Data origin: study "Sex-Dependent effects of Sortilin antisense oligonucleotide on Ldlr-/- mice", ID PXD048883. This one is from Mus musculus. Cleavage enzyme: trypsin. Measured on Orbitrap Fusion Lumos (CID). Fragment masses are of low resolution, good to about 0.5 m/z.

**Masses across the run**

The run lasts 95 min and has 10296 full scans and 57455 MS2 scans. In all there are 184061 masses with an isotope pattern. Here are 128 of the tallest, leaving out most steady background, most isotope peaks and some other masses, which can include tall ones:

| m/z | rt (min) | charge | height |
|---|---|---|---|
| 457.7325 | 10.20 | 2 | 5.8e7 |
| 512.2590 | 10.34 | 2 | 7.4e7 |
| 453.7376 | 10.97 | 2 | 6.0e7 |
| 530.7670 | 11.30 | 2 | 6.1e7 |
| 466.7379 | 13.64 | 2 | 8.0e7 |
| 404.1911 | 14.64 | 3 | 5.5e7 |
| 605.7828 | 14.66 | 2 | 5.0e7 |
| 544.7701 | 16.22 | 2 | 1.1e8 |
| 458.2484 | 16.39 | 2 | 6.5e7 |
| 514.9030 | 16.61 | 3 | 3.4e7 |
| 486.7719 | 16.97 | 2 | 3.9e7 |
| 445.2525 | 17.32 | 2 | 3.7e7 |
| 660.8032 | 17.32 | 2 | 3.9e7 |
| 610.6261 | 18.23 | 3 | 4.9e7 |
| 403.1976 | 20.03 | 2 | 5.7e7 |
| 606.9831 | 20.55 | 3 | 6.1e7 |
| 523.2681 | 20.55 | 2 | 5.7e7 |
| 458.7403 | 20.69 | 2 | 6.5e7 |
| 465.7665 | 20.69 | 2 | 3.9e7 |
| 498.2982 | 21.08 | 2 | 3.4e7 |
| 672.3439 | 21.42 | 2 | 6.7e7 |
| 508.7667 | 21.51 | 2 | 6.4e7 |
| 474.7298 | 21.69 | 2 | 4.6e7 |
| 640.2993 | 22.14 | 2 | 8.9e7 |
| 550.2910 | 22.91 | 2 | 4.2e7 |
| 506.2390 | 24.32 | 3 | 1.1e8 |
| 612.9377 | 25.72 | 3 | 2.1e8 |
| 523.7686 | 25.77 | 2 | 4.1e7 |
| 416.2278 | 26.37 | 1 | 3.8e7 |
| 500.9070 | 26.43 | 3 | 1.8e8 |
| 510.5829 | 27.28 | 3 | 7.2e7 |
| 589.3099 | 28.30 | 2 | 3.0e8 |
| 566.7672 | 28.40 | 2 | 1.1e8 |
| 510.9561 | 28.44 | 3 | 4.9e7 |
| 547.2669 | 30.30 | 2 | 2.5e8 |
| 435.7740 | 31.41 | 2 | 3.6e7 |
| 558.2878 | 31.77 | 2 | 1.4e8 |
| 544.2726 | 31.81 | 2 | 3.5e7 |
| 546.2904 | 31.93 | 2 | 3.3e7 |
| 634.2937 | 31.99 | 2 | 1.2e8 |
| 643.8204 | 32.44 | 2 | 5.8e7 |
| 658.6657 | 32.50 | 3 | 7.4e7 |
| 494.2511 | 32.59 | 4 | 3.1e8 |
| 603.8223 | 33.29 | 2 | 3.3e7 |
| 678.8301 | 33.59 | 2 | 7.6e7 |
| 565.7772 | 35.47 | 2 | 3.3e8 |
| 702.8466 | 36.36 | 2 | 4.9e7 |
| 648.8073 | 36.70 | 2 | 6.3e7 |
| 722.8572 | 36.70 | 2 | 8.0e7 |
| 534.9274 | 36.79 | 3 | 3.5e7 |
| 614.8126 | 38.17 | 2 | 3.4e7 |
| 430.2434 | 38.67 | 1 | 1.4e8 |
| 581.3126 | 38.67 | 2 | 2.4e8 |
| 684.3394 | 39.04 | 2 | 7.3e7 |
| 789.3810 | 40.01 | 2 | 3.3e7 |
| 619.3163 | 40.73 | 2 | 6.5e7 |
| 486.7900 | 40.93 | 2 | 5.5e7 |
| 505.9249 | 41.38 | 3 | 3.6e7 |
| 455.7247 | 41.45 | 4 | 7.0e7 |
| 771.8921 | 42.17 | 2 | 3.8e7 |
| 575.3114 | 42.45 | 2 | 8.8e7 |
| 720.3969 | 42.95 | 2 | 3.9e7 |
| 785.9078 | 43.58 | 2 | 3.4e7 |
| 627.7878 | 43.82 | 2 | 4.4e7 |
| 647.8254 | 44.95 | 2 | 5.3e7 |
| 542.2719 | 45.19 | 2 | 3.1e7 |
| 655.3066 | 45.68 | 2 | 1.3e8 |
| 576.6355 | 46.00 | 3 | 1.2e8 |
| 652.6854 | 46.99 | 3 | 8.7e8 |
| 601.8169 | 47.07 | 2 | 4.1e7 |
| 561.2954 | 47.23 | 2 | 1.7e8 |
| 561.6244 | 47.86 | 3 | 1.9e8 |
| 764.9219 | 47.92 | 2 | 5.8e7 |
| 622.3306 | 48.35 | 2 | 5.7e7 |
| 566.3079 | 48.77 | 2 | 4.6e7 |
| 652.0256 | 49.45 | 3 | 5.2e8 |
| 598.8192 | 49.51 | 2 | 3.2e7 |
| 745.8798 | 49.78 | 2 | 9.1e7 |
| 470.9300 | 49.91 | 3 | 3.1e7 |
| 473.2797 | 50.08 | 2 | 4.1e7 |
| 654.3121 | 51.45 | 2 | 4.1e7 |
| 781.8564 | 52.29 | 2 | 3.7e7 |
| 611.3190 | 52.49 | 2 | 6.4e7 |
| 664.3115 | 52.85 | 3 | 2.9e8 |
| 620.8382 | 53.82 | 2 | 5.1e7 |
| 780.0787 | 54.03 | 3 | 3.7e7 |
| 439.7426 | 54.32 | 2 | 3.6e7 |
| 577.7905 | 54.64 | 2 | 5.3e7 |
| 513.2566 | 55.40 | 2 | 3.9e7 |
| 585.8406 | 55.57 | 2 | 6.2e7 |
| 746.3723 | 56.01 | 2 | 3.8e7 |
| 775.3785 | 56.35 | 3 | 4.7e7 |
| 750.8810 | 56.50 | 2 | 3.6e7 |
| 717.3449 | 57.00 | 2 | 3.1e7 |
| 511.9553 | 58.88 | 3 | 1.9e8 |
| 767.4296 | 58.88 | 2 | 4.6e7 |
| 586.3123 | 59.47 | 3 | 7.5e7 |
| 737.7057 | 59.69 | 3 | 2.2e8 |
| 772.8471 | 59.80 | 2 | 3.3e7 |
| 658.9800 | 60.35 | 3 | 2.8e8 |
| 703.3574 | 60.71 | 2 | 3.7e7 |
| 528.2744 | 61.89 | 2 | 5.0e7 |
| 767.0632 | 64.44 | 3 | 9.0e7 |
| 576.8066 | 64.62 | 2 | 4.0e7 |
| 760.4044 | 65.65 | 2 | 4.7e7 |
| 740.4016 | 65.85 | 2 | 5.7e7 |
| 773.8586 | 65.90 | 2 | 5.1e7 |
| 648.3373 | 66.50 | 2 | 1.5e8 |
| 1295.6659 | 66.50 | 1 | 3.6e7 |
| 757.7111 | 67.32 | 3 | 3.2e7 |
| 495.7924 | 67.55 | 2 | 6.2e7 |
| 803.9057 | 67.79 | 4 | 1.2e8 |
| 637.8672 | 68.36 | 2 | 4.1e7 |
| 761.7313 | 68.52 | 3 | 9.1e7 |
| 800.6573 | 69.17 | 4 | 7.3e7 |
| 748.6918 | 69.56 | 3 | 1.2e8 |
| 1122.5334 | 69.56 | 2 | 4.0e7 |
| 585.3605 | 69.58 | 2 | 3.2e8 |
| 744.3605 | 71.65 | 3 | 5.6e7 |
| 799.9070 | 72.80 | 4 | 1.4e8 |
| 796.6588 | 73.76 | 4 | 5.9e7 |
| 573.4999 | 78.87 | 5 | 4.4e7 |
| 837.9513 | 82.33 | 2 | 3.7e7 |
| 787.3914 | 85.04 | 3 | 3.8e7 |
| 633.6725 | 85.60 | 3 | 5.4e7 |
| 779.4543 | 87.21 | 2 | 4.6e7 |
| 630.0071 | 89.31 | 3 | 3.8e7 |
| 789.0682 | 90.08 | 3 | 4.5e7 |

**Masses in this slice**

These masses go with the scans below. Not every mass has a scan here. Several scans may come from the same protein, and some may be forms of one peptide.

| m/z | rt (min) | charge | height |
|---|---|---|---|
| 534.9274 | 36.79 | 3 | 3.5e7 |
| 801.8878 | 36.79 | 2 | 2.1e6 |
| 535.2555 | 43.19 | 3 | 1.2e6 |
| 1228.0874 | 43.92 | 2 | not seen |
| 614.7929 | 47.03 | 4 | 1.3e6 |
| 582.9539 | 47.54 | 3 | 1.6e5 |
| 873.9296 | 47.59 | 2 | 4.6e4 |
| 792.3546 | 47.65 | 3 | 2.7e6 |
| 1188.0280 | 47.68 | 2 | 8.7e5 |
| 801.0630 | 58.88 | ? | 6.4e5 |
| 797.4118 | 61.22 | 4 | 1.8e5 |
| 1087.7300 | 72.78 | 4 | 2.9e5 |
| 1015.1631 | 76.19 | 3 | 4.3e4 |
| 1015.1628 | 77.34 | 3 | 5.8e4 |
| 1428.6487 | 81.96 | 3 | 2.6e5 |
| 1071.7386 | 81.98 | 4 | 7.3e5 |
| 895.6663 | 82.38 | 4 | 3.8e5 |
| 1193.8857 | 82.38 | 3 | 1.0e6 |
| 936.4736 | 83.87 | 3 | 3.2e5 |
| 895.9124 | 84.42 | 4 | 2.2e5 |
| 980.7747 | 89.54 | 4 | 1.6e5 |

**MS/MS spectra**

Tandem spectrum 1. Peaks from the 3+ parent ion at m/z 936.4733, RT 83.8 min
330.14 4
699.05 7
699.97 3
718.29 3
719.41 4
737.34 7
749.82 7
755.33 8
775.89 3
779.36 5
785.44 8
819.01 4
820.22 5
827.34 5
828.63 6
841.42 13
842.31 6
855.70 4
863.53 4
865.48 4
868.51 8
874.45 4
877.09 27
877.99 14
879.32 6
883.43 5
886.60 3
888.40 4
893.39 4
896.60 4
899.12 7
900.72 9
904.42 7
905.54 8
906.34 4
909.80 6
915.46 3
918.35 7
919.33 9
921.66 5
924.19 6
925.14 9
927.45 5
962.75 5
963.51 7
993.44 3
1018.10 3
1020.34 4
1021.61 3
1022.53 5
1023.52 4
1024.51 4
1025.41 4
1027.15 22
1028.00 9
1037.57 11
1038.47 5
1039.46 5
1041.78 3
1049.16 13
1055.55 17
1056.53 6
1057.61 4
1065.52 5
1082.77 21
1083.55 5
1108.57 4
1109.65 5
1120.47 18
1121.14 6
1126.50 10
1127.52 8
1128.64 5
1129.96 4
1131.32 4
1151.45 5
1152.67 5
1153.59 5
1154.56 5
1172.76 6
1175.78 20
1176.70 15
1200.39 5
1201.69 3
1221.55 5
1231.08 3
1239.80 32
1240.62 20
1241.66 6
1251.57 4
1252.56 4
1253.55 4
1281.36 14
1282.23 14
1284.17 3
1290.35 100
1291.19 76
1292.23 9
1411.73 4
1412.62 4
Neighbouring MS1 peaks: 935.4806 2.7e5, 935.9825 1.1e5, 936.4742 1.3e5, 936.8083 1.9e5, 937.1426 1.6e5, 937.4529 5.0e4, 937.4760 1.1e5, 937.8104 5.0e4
Identified fragments: 330.14 y3+, 755.33 y7+, 883.43 y8+, 1055.55 y10+, 1126.50 y11+, 1411.73 y14+, 925.14 b9+, 1022.53 b10+, 841.42 b16++, 877.09 b17++, 905.54 b18++, 1027.15 b20++, 1175.78 b23++, 1290.35 b25++, 737.34 y7-H2O+, 1037.57 y10-H2O+, 1221.55 y12-H2O+, 1151.45 b11-H2O+, 1281.36 b25-H2O++, 1239.80 b24++ or y12+, 1056.53 y10+ 13C, 1127.52 y11+ 13C, 1412.62 y14+ 13C
Peptide call: FGGEHVPNSPFQVTALAGDQPTVQTPL
Certainty: near certain
From: Filamin-A (Flna, Q8BTM8)

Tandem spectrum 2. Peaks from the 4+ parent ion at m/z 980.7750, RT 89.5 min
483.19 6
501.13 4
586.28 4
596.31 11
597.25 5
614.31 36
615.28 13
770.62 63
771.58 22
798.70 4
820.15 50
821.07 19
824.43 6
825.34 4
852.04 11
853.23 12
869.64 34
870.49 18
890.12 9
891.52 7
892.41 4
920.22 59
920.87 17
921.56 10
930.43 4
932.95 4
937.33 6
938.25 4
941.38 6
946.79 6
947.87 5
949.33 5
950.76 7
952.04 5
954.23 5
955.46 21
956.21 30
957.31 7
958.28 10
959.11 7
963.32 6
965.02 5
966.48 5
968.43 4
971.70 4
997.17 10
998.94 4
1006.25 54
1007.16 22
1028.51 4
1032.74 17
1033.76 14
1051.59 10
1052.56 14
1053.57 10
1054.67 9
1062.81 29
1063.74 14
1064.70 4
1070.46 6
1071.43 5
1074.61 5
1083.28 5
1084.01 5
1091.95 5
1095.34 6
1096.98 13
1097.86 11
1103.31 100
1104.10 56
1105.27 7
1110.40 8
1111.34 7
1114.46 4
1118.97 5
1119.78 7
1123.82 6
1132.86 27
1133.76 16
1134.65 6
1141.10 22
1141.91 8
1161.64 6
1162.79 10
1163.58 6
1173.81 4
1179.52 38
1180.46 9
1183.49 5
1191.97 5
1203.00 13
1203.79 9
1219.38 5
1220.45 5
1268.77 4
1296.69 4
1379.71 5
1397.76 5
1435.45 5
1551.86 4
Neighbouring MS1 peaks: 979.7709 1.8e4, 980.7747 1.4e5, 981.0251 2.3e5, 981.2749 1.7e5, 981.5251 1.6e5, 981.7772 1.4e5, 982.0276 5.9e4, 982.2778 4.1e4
Identified fragments: none made
Peptide call: unknown

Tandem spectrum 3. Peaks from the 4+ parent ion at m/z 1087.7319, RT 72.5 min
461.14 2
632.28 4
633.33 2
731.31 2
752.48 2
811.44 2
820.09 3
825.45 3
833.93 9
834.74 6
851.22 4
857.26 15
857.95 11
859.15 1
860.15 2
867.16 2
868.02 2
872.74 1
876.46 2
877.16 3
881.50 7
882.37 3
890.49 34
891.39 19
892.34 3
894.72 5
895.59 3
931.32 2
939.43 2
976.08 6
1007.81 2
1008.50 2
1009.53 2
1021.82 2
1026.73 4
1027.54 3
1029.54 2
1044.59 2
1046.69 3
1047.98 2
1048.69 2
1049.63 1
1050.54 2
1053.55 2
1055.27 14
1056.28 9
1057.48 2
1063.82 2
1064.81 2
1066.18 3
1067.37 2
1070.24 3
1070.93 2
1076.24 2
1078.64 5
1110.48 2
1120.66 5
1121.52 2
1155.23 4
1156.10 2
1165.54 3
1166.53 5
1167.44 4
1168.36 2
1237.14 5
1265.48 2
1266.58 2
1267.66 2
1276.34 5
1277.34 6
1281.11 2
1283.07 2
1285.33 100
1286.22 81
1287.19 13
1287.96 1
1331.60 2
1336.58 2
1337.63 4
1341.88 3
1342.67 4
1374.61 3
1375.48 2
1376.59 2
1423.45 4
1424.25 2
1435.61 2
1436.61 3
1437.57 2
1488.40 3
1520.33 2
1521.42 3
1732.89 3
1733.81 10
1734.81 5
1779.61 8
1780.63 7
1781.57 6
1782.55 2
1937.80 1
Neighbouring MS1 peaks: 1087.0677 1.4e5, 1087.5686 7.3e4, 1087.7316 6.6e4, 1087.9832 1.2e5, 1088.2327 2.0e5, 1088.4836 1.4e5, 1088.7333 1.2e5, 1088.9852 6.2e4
Identified fragments: 632.28 y6+, 1110.48 y11+, 976.08 y18++, 1055.27 y20++, 1155.23 y22++, 1285.33 y24++, 857.26 y24+++, 1341.88 y25++, 1423.45 y26++, 833.93 b15++, 1779.61 b16+, 890.49 b16++, 1120.66 b20++, 1780.63 b16+ 13C
Peptide call: MSCM[Oxidation]DNKDGSCSVEYIPYEAGTYSLNVTYGGHQVPGSPFK
Certainty: toss-up
Not ruled out: M[Oxidation]SCMDNKDGSCSVEYIPYEAGTYSLNVTYGGHQVPGSPFK (long shot)
These differ only in where the modification sits.
From: Filamin-A (Flna, Q8BTM8)

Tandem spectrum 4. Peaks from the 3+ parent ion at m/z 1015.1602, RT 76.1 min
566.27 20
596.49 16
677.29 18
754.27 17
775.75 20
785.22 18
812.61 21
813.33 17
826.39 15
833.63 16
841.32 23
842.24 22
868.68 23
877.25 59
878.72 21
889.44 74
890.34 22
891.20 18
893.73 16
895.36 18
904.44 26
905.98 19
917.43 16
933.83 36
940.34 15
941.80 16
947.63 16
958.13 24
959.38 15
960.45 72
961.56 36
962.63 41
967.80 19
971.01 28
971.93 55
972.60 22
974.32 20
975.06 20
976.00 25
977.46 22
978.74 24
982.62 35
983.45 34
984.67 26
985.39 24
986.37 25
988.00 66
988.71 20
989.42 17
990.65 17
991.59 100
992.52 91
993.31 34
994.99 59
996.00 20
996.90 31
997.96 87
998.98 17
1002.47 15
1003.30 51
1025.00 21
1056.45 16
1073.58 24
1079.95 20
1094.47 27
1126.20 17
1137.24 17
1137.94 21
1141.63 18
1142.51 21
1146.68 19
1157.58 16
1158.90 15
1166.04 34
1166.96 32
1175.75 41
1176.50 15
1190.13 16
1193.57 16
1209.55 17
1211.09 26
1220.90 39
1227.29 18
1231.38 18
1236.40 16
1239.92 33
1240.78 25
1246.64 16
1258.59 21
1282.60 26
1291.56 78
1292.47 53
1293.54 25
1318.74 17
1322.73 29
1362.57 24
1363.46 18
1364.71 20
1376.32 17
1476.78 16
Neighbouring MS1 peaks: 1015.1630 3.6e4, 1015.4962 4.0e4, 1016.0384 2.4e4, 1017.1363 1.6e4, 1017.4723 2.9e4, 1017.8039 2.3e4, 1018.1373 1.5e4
Relative to scan 1, this peptide measures about 236.06 Da heavier. Recurring here: scan 1's b16++, b17++ and b23++. Shifted by that mass: that scan's y3+ to 566.27 (y4+ here), y7+ to 991.59 (y8+ here), y10+ to 1291.56 (y11+ here), y11+ to 1362.57 (y12+ here).
Identified fragments: 566.27 y4+, 991.59 y8+, 1291.56 y11+, 1362.57 y12+, 1258.59 y23++, 785.22 b15++, 841.32 b16++, 877.25 b17++, 1126.20 b22++, 1175.75 b23++, 1239.92 b24++, 1193.57 y11-H3PO4+, 962.63 y18-H3PO4++ or b19++, 982.62 prec-H3PO4+++, 1292.47 y11+ 13C, 1363.46 y12+ 13C
Peptide call: FGGEHVPNSPFQVTALAGDQPTVQT[Phospho]PLR
Certainty: toss-up
From: Filamin-A (Flna, Q8BTM8), if the peptide is right

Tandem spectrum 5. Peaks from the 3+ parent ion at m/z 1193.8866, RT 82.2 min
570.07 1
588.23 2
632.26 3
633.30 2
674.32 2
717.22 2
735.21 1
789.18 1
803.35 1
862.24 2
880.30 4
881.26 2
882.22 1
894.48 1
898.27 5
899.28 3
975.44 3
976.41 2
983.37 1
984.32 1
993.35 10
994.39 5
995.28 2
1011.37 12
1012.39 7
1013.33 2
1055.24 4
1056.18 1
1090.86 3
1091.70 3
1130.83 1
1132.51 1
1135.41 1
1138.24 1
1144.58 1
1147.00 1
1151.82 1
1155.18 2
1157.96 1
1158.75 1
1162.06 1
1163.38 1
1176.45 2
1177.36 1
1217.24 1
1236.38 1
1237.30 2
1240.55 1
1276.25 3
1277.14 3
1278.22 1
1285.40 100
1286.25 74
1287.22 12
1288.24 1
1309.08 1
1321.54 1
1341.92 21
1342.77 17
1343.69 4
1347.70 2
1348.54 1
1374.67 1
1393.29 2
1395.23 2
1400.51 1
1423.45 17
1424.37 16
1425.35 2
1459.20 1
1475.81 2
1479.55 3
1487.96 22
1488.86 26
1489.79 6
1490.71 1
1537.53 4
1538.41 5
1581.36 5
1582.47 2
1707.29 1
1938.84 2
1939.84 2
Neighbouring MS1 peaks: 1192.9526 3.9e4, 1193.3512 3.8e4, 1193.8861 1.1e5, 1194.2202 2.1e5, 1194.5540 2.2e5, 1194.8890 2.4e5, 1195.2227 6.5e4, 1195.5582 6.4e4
Identified fragments: 632.26 y6+, 1055.24 y20++, 1090.86 y21++, 1285.40 y24++, 1341.92 y25++, 1423.45 y26++, 1487.96 y27++, 1537.53 y28++, 898.27 b8+, 1011.37 b9+, 1276.25 y24-H2O++, 880.30 b8-H2O+, 993.35 b9-H2O+, 881.26 b8-H2O+ 13C, 899.28 b8+ 13C, 994.39 b9-H2O+ 13C, 1012.39 b9+ 13C
Peptide call: DGSC[Carbamidomethyl]SVEYIPYEAGTYSLNVTYGGHQVPGSPFK
Certainty: very likely
From: Filamin-A (Flna, Q8BTM8)

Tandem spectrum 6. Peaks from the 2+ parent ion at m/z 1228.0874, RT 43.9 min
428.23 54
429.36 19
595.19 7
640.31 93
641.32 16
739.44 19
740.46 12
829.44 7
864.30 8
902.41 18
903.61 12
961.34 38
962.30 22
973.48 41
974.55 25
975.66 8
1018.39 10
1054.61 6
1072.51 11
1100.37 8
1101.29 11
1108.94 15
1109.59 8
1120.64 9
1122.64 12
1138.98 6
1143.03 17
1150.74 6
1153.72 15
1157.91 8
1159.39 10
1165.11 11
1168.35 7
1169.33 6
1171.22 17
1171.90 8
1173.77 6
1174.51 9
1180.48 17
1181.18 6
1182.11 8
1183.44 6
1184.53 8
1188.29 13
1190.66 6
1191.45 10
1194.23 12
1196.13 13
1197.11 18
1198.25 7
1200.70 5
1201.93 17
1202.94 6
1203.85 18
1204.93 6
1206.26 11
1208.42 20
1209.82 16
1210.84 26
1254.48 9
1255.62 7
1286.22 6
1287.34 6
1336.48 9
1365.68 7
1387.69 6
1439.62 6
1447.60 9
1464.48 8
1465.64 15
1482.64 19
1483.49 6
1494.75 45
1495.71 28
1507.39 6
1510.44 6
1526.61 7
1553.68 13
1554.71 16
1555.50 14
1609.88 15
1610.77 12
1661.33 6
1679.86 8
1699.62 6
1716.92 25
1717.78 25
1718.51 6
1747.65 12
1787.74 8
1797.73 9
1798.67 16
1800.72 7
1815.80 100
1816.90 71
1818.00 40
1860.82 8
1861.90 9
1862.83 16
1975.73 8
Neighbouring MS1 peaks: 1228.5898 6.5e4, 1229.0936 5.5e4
Identified fragments: 428.23 y4+, 640.31 y6+, 739.44 y7+, 902.41 y8+, 973.48 y9+, 1072.51 y10+, 1494.75 y14+, 1609.88 y15+, 1860.82 y17+, 1108.94 y20++, 595.19 b5+, 961.34 b8+, 1018.39 b9+, 1482.64 b13+, 1553.68 b14+, 1815.80 b16+, 1054.61 y10-H2O+, 829.44 b7-NH3+, 1365.68 b12-H2O+, 1464.48 b13-H2O+, 1465.64 b13-NH3+, 1699.62 b15-NH3+, 1797.73 b16-H2O+, 1254.48 a11+, 1787.74 a16+, 429.36 y4+ 13C, 641.32 y6+ 13C, 740.46 y7+ 13C, 903.61 y8+ 13C, 962.30 b8+ 13C, 974.55 y9+ 13C, 1483.49 b13+ 13C, 1495.71 y14+ 13C, 1610.77 y15+ 13C, 1816.90 b16+ 13C, 1861.90 y17+ 13C
Peptide call: THIQDNHDGTYTVAYVPDVPGR
Certainty: near certain
From: Filamin-A (Flna, Q8BTM8)

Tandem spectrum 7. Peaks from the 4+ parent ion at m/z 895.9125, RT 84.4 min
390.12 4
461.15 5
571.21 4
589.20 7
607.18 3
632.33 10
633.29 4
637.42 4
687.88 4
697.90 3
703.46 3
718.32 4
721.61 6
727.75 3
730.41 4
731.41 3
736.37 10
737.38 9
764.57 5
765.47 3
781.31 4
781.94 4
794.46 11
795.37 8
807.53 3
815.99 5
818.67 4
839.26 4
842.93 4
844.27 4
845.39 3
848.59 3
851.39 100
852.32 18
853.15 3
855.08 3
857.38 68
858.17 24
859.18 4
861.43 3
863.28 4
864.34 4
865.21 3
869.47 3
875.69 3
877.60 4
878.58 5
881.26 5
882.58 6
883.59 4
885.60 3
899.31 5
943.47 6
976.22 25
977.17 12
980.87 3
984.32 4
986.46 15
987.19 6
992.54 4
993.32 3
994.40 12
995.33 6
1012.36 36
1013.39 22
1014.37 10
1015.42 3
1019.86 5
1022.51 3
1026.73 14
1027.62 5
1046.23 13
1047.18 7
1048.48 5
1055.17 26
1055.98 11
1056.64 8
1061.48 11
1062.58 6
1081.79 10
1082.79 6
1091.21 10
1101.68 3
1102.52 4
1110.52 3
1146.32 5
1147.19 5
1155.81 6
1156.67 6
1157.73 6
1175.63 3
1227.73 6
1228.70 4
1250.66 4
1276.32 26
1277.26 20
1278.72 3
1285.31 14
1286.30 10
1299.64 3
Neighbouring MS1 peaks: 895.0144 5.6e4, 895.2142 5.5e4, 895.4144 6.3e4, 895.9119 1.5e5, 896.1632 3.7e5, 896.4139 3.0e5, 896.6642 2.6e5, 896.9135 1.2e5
Identified fragments: none made
Peptide call: none found

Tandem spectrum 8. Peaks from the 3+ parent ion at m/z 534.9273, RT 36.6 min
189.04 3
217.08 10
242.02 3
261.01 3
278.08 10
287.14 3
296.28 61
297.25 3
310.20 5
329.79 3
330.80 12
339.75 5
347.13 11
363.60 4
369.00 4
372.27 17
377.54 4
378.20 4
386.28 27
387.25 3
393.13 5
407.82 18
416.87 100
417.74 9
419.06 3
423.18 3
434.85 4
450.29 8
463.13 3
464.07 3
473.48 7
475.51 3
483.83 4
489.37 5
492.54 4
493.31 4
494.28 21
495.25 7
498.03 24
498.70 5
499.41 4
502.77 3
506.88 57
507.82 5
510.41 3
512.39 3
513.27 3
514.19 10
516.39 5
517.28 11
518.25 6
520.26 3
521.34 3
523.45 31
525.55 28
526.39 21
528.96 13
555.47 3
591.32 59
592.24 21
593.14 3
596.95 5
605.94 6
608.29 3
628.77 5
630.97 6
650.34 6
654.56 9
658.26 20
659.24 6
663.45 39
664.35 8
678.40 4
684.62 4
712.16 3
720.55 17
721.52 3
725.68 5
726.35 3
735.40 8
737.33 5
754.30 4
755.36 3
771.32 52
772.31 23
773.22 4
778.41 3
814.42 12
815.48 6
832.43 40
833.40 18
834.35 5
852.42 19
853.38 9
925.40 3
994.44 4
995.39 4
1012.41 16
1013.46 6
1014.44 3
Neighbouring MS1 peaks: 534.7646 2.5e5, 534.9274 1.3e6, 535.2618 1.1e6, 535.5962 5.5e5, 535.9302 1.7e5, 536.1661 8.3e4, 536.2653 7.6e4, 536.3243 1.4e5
Identified fragments: 347.13 y3+, 494.28 y4+, 591.32 y5+, 296.28 y5++, 678.40 y6+, 735.40 y7+, 832.43 y8+, 416.87 y8++, 663.45 y12++, 720.55 y13++, 278.08 b2+, 393.13 b3+, 658.26 b5+, 771.32 b6+, 386.28 b6++, 925.40 b8+, 1012.41 b9+, 506.88 b9++, 628.77 b11++, 814.42 y8-H2O+, 407.82 y8-H2O++, 654.56 y12-H2O++, 754.30 b6-NH3+, 994.44 b9-H2O+, 528.96 prec-H2O+++, 495.25 y4+ 13C, 592.24 y5+ 13C, 659.24 b5+ 13C, 772.31 b6+ 13C, 815.48 y8-H2O+ 13C, 833.40 y8+ 13C, 1013.46 b9+ 13C
Peptide call: YNDQHIPGSPFTAR
Certainty: near certain
From: Filamin-A (Flna, Q8BTM8)

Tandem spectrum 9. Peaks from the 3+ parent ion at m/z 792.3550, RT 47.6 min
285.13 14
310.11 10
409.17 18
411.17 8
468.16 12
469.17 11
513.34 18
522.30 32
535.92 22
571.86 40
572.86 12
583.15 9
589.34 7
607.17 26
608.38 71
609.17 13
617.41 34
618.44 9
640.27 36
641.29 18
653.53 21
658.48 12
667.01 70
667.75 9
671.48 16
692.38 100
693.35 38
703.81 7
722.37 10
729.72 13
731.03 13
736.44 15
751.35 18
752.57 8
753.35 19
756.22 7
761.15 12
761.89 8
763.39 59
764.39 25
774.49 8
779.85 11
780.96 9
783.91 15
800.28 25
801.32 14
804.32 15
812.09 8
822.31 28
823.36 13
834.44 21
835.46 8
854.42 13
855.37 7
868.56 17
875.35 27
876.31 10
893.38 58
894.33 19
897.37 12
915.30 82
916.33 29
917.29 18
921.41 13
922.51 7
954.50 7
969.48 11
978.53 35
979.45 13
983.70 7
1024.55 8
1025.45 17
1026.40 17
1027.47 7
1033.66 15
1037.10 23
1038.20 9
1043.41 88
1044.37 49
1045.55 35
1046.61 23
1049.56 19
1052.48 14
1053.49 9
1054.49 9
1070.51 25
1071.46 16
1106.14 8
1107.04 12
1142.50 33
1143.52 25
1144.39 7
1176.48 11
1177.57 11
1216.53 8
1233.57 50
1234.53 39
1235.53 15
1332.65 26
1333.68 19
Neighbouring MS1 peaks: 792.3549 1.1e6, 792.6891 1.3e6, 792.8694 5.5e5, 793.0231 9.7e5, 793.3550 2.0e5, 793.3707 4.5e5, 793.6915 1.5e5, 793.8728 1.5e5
Identified fragments: 310.11 y2+, 411.17 y3+, 468.16 y4+, 583.15 y5+, 800.28 y7+, 915.30 y8+, 1043.41 y9+, 522.30 y9++, 1142.50 y10+, 571.86 y10++, 653.53 y11++, 703.81 y12++, 812.09 y14++, 285.13 b3+, 753.35 b8+, 854.42 b9+, 969.48 b10+, 1070.51 b11+, 535.92 b11++, 1233.57 b12+, 617.41 b12++, 1332.65 b13+, 667.01 b13++, 731.03 b14++, 1033.66 b20++, 1052.48 b11-H2O+, 1216.53 b12-NH3+, 608.38 b12-H2O++, 1024.55 b20-H2O++, 1106.14 b21-H2O++, 640.27 y6+ or b7+, 868.56 y15++ or b16++, 897.37 y8-H2O+ or b17++, 801.32 y7+ 13C, 855.37 b9+ 13C, 916.33 y8+ 13C, 1044.37 y9+ 13C, 1053.49 b11-H2O+ 13C, 1071.46 b11+ 13C, 1143.52 y10+ 13C, 1234.53 b12+ 13C, 1333.68 b13+ 13C
Peptide call: VANPSGNLTDTYVQDC[Carbamidomethyl]GDGTYK
Certainty: near certain
From: Filamin-A (Flna, Q8BTM8)

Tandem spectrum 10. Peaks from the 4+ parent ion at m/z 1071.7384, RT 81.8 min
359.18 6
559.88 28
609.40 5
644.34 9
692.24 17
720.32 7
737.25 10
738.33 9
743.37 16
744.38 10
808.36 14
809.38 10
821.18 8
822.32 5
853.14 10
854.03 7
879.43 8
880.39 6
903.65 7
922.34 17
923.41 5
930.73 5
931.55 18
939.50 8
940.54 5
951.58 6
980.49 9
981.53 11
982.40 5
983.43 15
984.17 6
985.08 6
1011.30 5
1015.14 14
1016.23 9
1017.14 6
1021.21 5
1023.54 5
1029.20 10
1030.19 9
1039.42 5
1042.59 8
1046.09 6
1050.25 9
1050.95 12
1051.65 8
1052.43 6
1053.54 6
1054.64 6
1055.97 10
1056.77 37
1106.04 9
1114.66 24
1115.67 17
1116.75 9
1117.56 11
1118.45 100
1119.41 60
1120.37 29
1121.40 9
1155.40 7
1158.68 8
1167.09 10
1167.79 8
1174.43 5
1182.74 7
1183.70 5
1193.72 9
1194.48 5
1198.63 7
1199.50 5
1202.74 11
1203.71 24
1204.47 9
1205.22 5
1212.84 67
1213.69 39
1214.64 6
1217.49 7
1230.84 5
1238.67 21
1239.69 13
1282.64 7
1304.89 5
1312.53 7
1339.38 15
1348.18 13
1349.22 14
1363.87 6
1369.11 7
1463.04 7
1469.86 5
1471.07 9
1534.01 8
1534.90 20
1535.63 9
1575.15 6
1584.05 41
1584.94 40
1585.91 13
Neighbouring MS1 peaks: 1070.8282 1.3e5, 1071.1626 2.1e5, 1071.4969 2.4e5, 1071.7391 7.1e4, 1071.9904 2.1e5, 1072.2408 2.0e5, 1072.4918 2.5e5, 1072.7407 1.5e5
Identified fragments: none made
Peptide call: no reliable match

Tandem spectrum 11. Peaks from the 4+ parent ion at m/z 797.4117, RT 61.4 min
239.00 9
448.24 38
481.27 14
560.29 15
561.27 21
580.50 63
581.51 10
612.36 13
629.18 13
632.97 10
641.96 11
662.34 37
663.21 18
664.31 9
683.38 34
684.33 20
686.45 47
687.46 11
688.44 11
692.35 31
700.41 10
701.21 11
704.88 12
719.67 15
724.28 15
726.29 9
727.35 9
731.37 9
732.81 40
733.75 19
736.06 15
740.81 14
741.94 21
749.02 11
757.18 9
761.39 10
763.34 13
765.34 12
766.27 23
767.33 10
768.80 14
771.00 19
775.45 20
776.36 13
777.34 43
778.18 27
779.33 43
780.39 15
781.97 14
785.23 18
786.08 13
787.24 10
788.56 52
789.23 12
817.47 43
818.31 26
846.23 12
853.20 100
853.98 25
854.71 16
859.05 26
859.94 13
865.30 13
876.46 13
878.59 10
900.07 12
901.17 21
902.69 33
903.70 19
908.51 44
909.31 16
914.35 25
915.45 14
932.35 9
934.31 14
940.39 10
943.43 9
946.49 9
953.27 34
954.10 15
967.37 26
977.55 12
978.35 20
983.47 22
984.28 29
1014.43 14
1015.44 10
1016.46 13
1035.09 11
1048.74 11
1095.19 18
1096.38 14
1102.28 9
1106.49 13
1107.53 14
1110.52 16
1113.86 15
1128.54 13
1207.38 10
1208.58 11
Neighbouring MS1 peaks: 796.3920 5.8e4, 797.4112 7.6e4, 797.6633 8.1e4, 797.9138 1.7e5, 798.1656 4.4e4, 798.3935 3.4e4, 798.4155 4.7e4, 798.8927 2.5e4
Identified fragments: 580.50 y10++, 686.45 y12++, 817.47 y14++, 853.20 y15++, 902.69 y16++, 953.27 y17++, 1113.86 y20++, 239.00 b2+, 481.27 b8++, 560.29 b10++, 641.96 b11++, 777.34 b14++, 908.51 b16++, 943.43 b8-H2O+, 692.35 b12++ or b6-NH3+, 1014.43 b18++ or b27+++
Peptide call: THIQDNHDGTYTVAYVPDVPGRYTILIK
Certainty: very likely
From: Filamin-A (Flna, Q8BTM8)

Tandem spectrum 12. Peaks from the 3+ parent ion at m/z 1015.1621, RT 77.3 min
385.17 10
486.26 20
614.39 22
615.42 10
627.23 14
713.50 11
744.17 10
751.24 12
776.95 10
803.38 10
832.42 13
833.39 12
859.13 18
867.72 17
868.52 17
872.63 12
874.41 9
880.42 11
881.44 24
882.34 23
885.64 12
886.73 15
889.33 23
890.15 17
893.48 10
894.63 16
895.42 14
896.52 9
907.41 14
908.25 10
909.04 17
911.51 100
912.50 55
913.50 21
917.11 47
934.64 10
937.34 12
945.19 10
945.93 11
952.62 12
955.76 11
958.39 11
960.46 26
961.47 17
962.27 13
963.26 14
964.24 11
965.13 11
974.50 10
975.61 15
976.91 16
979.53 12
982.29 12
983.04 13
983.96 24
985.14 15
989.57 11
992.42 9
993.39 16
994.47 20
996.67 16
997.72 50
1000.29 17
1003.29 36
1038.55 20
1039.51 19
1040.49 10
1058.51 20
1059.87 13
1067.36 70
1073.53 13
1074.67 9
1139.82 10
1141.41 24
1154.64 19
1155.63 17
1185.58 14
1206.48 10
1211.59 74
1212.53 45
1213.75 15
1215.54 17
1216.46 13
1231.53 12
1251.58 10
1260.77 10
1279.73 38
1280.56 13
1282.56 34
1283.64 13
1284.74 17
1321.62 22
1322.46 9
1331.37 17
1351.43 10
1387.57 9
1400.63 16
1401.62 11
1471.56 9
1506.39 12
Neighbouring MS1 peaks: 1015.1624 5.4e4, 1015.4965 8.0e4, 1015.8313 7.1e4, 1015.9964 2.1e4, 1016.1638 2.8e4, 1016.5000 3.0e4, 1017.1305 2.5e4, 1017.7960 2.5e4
Identified fragments: none made
Peptide call: not identified

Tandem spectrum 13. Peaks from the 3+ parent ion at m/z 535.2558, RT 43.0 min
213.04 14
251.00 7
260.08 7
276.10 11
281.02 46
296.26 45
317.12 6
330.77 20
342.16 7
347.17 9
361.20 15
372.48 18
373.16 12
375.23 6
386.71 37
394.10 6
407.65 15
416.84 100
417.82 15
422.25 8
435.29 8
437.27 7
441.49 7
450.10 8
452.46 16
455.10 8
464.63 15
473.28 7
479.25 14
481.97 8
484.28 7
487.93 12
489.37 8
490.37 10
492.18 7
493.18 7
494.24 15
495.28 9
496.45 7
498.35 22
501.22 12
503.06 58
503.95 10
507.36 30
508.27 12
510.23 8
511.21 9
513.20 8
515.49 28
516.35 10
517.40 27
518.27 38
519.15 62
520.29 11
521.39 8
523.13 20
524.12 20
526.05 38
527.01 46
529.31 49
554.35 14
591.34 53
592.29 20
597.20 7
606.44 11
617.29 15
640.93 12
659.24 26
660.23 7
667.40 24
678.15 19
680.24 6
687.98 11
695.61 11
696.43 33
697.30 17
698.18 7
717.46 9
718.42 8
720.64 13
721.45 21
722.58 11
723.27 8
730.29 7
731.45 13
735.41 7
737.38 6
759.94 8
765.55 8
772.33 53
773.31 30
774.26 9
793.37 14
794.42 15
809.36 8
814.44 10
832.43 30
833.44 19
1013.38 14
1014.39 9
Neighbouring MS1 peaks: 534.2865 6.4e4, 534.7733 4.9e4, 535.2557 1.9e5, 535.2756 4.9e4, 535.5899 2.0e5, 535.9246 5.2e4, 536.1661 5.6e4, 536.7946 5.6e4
Relative to scan 8, the neutral mass is about 0.99 Da heavier. Shared peaks include that scan's b9++, y3+, y4+, y5+, y5++, y7+, y8+ and y8++.
Identified fragments: 347.17 y3+, 494.24 y4+, 591.34 y5+, 296.26 y5++, 735.41 y7+, 832.43 y8+, 416.84 y8++, 473.28 y9++, 394.10 b3+, 659.24 b5+, 772.33 b6+, 386.71 b6++, 435.29 b7++, 1013.38 b9+, 507.36 b9++, 529.31 prec-H2O+++, 592.29 y5+ 13C, 660.23 b5+ 13C, 773.31 b6+ 13C, 833.44 y8+ 13C, 1014.39 b9+ 13C
Peptide call: YN[Deamidated]DQHIPGSPFTAR
Certainty: toss-up
Not ruled out: YNDQ[Deamidated]HIPGSPFTAR (long shot)
These differ only in where the modification sits.
From: Filamin-A (Flna, Q8BTM8)

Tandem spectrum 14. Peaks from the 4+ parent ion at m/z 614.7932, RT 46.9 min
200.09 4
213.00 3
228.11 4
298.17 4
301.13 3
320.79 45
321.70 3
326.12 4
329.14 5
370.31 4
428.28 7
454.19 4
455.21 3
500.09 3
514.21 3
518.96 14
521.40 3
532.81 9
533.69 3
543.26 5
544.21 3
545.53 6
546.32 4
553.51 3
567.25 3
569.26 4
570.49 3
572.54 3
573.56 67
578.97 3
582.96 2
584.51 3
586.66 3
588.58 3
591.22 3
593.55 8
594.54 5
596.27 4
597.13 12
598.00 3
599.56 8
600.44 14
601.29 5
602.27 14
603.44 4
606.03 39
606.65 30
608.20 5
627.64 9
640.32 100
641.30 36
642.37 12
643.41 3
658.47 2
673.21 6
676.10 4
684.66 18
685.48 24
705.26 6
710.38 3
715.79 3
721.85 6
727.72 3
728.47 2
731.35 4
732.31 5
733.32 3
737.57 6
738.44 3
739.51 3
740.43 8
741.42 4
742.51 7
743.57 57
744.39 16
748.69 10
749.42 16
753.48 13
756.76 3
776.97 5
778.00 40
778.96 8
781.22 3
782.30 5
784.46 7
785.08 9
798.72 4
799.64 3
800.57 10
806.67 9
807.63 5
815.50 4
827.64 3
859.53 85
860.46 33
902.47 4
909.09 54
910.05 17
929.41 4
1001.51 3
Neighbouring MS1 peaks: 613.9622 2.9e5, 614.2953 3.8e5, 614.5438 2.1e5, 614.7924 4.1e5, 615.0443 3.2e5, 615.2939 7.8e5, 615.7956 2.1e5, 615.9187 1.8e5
Compared with scan 6, the neutral mass is about 0.98 Da heavier. Recurring here: scan 6's y4+, y6+ and y8+.
Identified fragments: 329.14 y3+, 428.28 y4+, 543.26 y5+, 640.32 y6+, 320.79 y6++, 902.47 y8+, 740.43 y20+++, 596.27 b5+, 778.00 b14++, 518.96 b14+++, 859.53 b15++, 573.56 b15+++, 909.09 b16++, 606.65 b16+++, 641.30 y6+ 13C
Peptide call: THIQ[Deamidated]DNHDGTYTVAYVPDVPGR
Certainty: toss-up
Not ruled out: THIQDN[Deamidated]HDGTYTVAYVPDVPGR (long shot)
These differ only in where the modification sits.
From: Filamin-A (Flna, Q8BTM8)

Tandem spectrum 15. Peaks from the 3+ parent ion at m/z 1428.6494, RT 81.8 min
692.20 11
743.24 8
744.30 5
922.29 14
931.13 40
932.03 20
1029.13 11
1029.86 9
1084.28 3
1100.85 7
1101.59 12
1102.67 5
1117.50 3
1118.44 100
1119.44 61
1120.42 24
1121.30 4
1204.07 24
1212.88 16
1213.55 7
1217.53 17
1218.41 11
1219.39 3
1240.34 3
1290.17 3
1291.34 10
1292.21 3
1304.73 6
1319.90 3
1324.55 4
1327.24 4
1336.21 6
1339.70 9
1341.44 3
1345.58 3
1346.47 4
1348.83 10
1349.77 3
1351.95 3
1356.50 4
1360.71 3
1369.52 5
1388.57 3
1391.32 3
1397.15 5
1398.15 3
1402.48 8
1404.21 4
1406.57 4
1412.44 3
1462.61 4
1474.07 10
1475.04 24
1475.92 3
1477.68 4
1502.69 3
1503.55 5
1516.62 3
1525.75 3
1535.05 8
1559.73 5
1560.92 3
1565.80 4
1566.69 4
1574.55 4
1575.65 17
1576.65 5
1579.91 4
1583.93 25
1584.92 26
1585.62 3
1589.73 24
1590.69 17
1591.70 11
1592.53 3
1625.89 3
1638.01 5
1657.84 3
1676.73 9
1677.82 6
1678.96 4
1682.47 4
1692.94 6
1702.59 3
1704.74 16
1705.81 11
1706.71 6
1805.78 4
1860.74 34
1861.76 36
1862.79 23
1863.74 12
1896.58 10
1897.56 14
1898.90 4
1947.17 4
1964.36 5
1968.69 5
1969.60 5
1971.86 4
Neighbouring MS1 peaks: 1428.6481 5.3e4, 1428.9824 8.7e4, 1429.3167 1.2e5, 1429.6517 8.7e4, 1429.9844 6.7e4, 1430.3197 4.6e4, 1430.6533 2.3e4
Identified fragments: 692.20 y6+, 922.29 y8+, 1118.44 y10+, 1217.53 y11+, 1345.58 y12+, 1589.73 y14+, 1676.73 y15+, 1860.74 y17+, 931.13 y17++, 1029.13 y19++, 1704.74 b15+, 1805.78 b16+, 1212.88 b22++, 1583.93 b29++, 1896.58 y35++ or b35-H2O++, 1119.44 y10+ 13C, 1218.41 y11+ 13C, 1590.69 y14+ 13C, 1677.82 y15+ 13C, 1705.81 b15+ 13C, 1861.76 y17+ 13C
Peptide call: VEYTPYEEGVHSVDVTYDGSPVPSSPFQVPVTEGC[Carbamidomethyl]DPSR[Deamidated]
Certainty: toss-up
From: Filamin-A (Flna, Q8BTM8), if the peptide is right

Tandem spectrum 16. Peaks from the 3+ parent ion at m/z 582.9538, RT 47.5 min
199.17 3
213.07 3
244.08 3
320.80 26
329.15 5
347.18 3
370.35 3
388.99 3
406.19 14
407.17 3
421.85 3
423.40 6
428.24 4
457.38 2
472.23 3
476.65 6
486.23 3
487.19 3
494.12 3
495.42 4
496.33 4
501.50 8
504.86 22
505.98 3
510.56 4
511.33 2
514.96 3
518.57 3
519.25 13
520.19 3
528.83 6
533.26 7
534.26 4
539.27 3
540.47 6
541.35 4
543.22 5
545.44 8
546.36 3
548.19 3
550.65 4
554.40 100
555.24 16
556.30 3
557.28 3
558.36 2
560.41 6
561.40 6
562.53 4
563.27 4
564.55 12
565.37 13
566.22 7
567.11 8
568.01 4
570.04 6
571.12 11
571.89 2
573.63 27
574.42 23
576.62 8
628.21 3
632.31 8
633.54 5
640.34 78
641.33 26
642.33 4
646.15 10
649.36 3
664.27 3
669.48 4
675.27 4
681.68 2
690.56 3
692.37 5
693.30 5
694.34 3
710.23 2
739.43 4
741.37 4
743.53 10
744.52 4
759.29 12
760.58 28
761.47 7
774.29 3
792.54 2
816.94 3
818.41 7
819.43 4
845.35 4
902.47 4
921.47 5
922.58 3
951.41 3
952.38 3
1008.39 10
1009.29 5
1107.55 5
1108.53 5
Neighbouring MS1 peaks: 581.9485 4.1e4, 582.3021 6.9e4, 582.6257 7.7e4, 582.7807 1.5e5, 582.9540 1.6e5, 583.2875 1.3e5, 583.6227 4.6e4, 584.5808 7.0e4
Relative to scan 6, this peptide measures about 708.32 Da lighter. Recurring here: that scan's y4+, y6+, y7+ and y8+. Shifted by that mass: that scan's b13+ to 774.29 (b7+ here), b14+ to 845.35 (b8+ here), b16+ to 1107.55 (b10+ here).
Identified fragments: 329.15 y3+, 428.24 y4+, 543.22 y5+, 640.34 y6+, 320.80 y6++, 739.43 y7+, 902.47 y8+, 675.27 b6+, 774.29 b7+, 845.35 b8+, 1008.39 b9+, 504.86 b9++, 1107.55 b10+, 554.40 b10++, 545.44 b10-H2O++, 641.33 y6+ 13C, 1009.29 b9+ 13C
Peptide call: HDGTYTVAYVPDVPGR
Certainty: near certain
From: Filamin-A (Flna, Q8BTM8)

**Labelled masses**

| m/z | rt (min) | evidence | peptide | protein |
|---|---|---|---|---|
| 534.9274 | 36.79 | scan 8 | YNDQHIPGSPFTAR | Flna |
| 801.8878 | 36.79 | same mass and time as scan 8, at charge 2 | YNDQHIPGSPFTAR | Flna |
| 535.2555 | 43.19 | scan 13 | YN[Deamidated]DQHIPGSPFTAR (site uncertain) | Flna |
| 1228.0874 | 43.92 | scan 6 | THIQDNHDGTYTVAYVPDVPGR | Flna |
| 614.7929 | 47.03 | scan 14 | THIQ[Deamidated]DNHDGTYTVAYVPDVPGR (site uncertain) | Flna |
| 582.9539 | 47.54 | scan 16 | HDGTYTVAYVPDVPGR | Flna |
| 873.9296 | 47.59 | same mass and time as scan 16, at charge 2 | HDGTYTVAYVPDVPGR | Flna |
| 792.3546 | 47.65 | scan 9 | VANPSGNLTDTYVQDC[Carbamidomethyl]GDGTYK | Flna |
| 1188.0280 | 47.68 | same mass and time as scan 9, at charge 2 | VANPSGNLTDTYVQDC[Carbamidomethyl]GDGTYK | Flna |
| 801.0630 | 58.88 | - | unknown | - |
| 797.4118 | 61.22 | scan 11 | THIQDNHDGTYTVAYVPDVPGRYTILIK | Flna |
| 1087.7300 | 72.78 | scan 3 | MSCM[Oxidation]DNKDGSCSVEYIPYEAGTYSLNVTYGGHQVPGSPFK (site uncertain) | Flna |
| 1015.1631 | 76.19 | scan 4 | FGGEHVPNSPFQVTALAGDQPTVQT[Phospho]PLR (uncertain) | Flna, if the peptide is right |
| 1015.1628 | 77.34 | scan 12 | unknown | - |
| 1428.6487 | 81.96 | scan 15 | VEYTPYEEGVHSVDVTYDGSPVPSSPFQVPVTEGC[Carbamidomethyl]DPSR[Deamidated] (only a guess) | Flna, if the peptide is right |
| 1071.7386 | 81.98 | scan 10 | unknown | - |
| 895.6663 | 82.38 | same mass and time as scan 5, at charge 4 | DGSC[Carbamidomethyl]SVEYIPYEAGTYSLNVTYGGHQVPGSPFK | Flna |
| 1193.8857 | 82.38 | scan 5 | DGSC[Carbamidomethyl]SVEYIPYEAGTYSLNVTYGGHQVPGSPFK | Flna |
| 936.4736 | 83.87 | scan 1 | FGGEHVPNSPFQVTALAGDQPTVQTPL | Flna |
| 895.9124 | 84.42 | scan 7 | unknown | - |
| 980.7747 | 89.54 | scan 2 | unknown | - |

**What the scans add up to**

- Scans 1, 3, 5, 6, 8, 9, 11, 13, 14 and 16: 8 peptides of Filamin-A (Flna, Q8BTM8). These scans cover residues 1297-1318, 1400-1439, 1594-1621, 1726-1752 and 1938-1951 of its 2647 residues. Scans 4 and 15 may belong here too.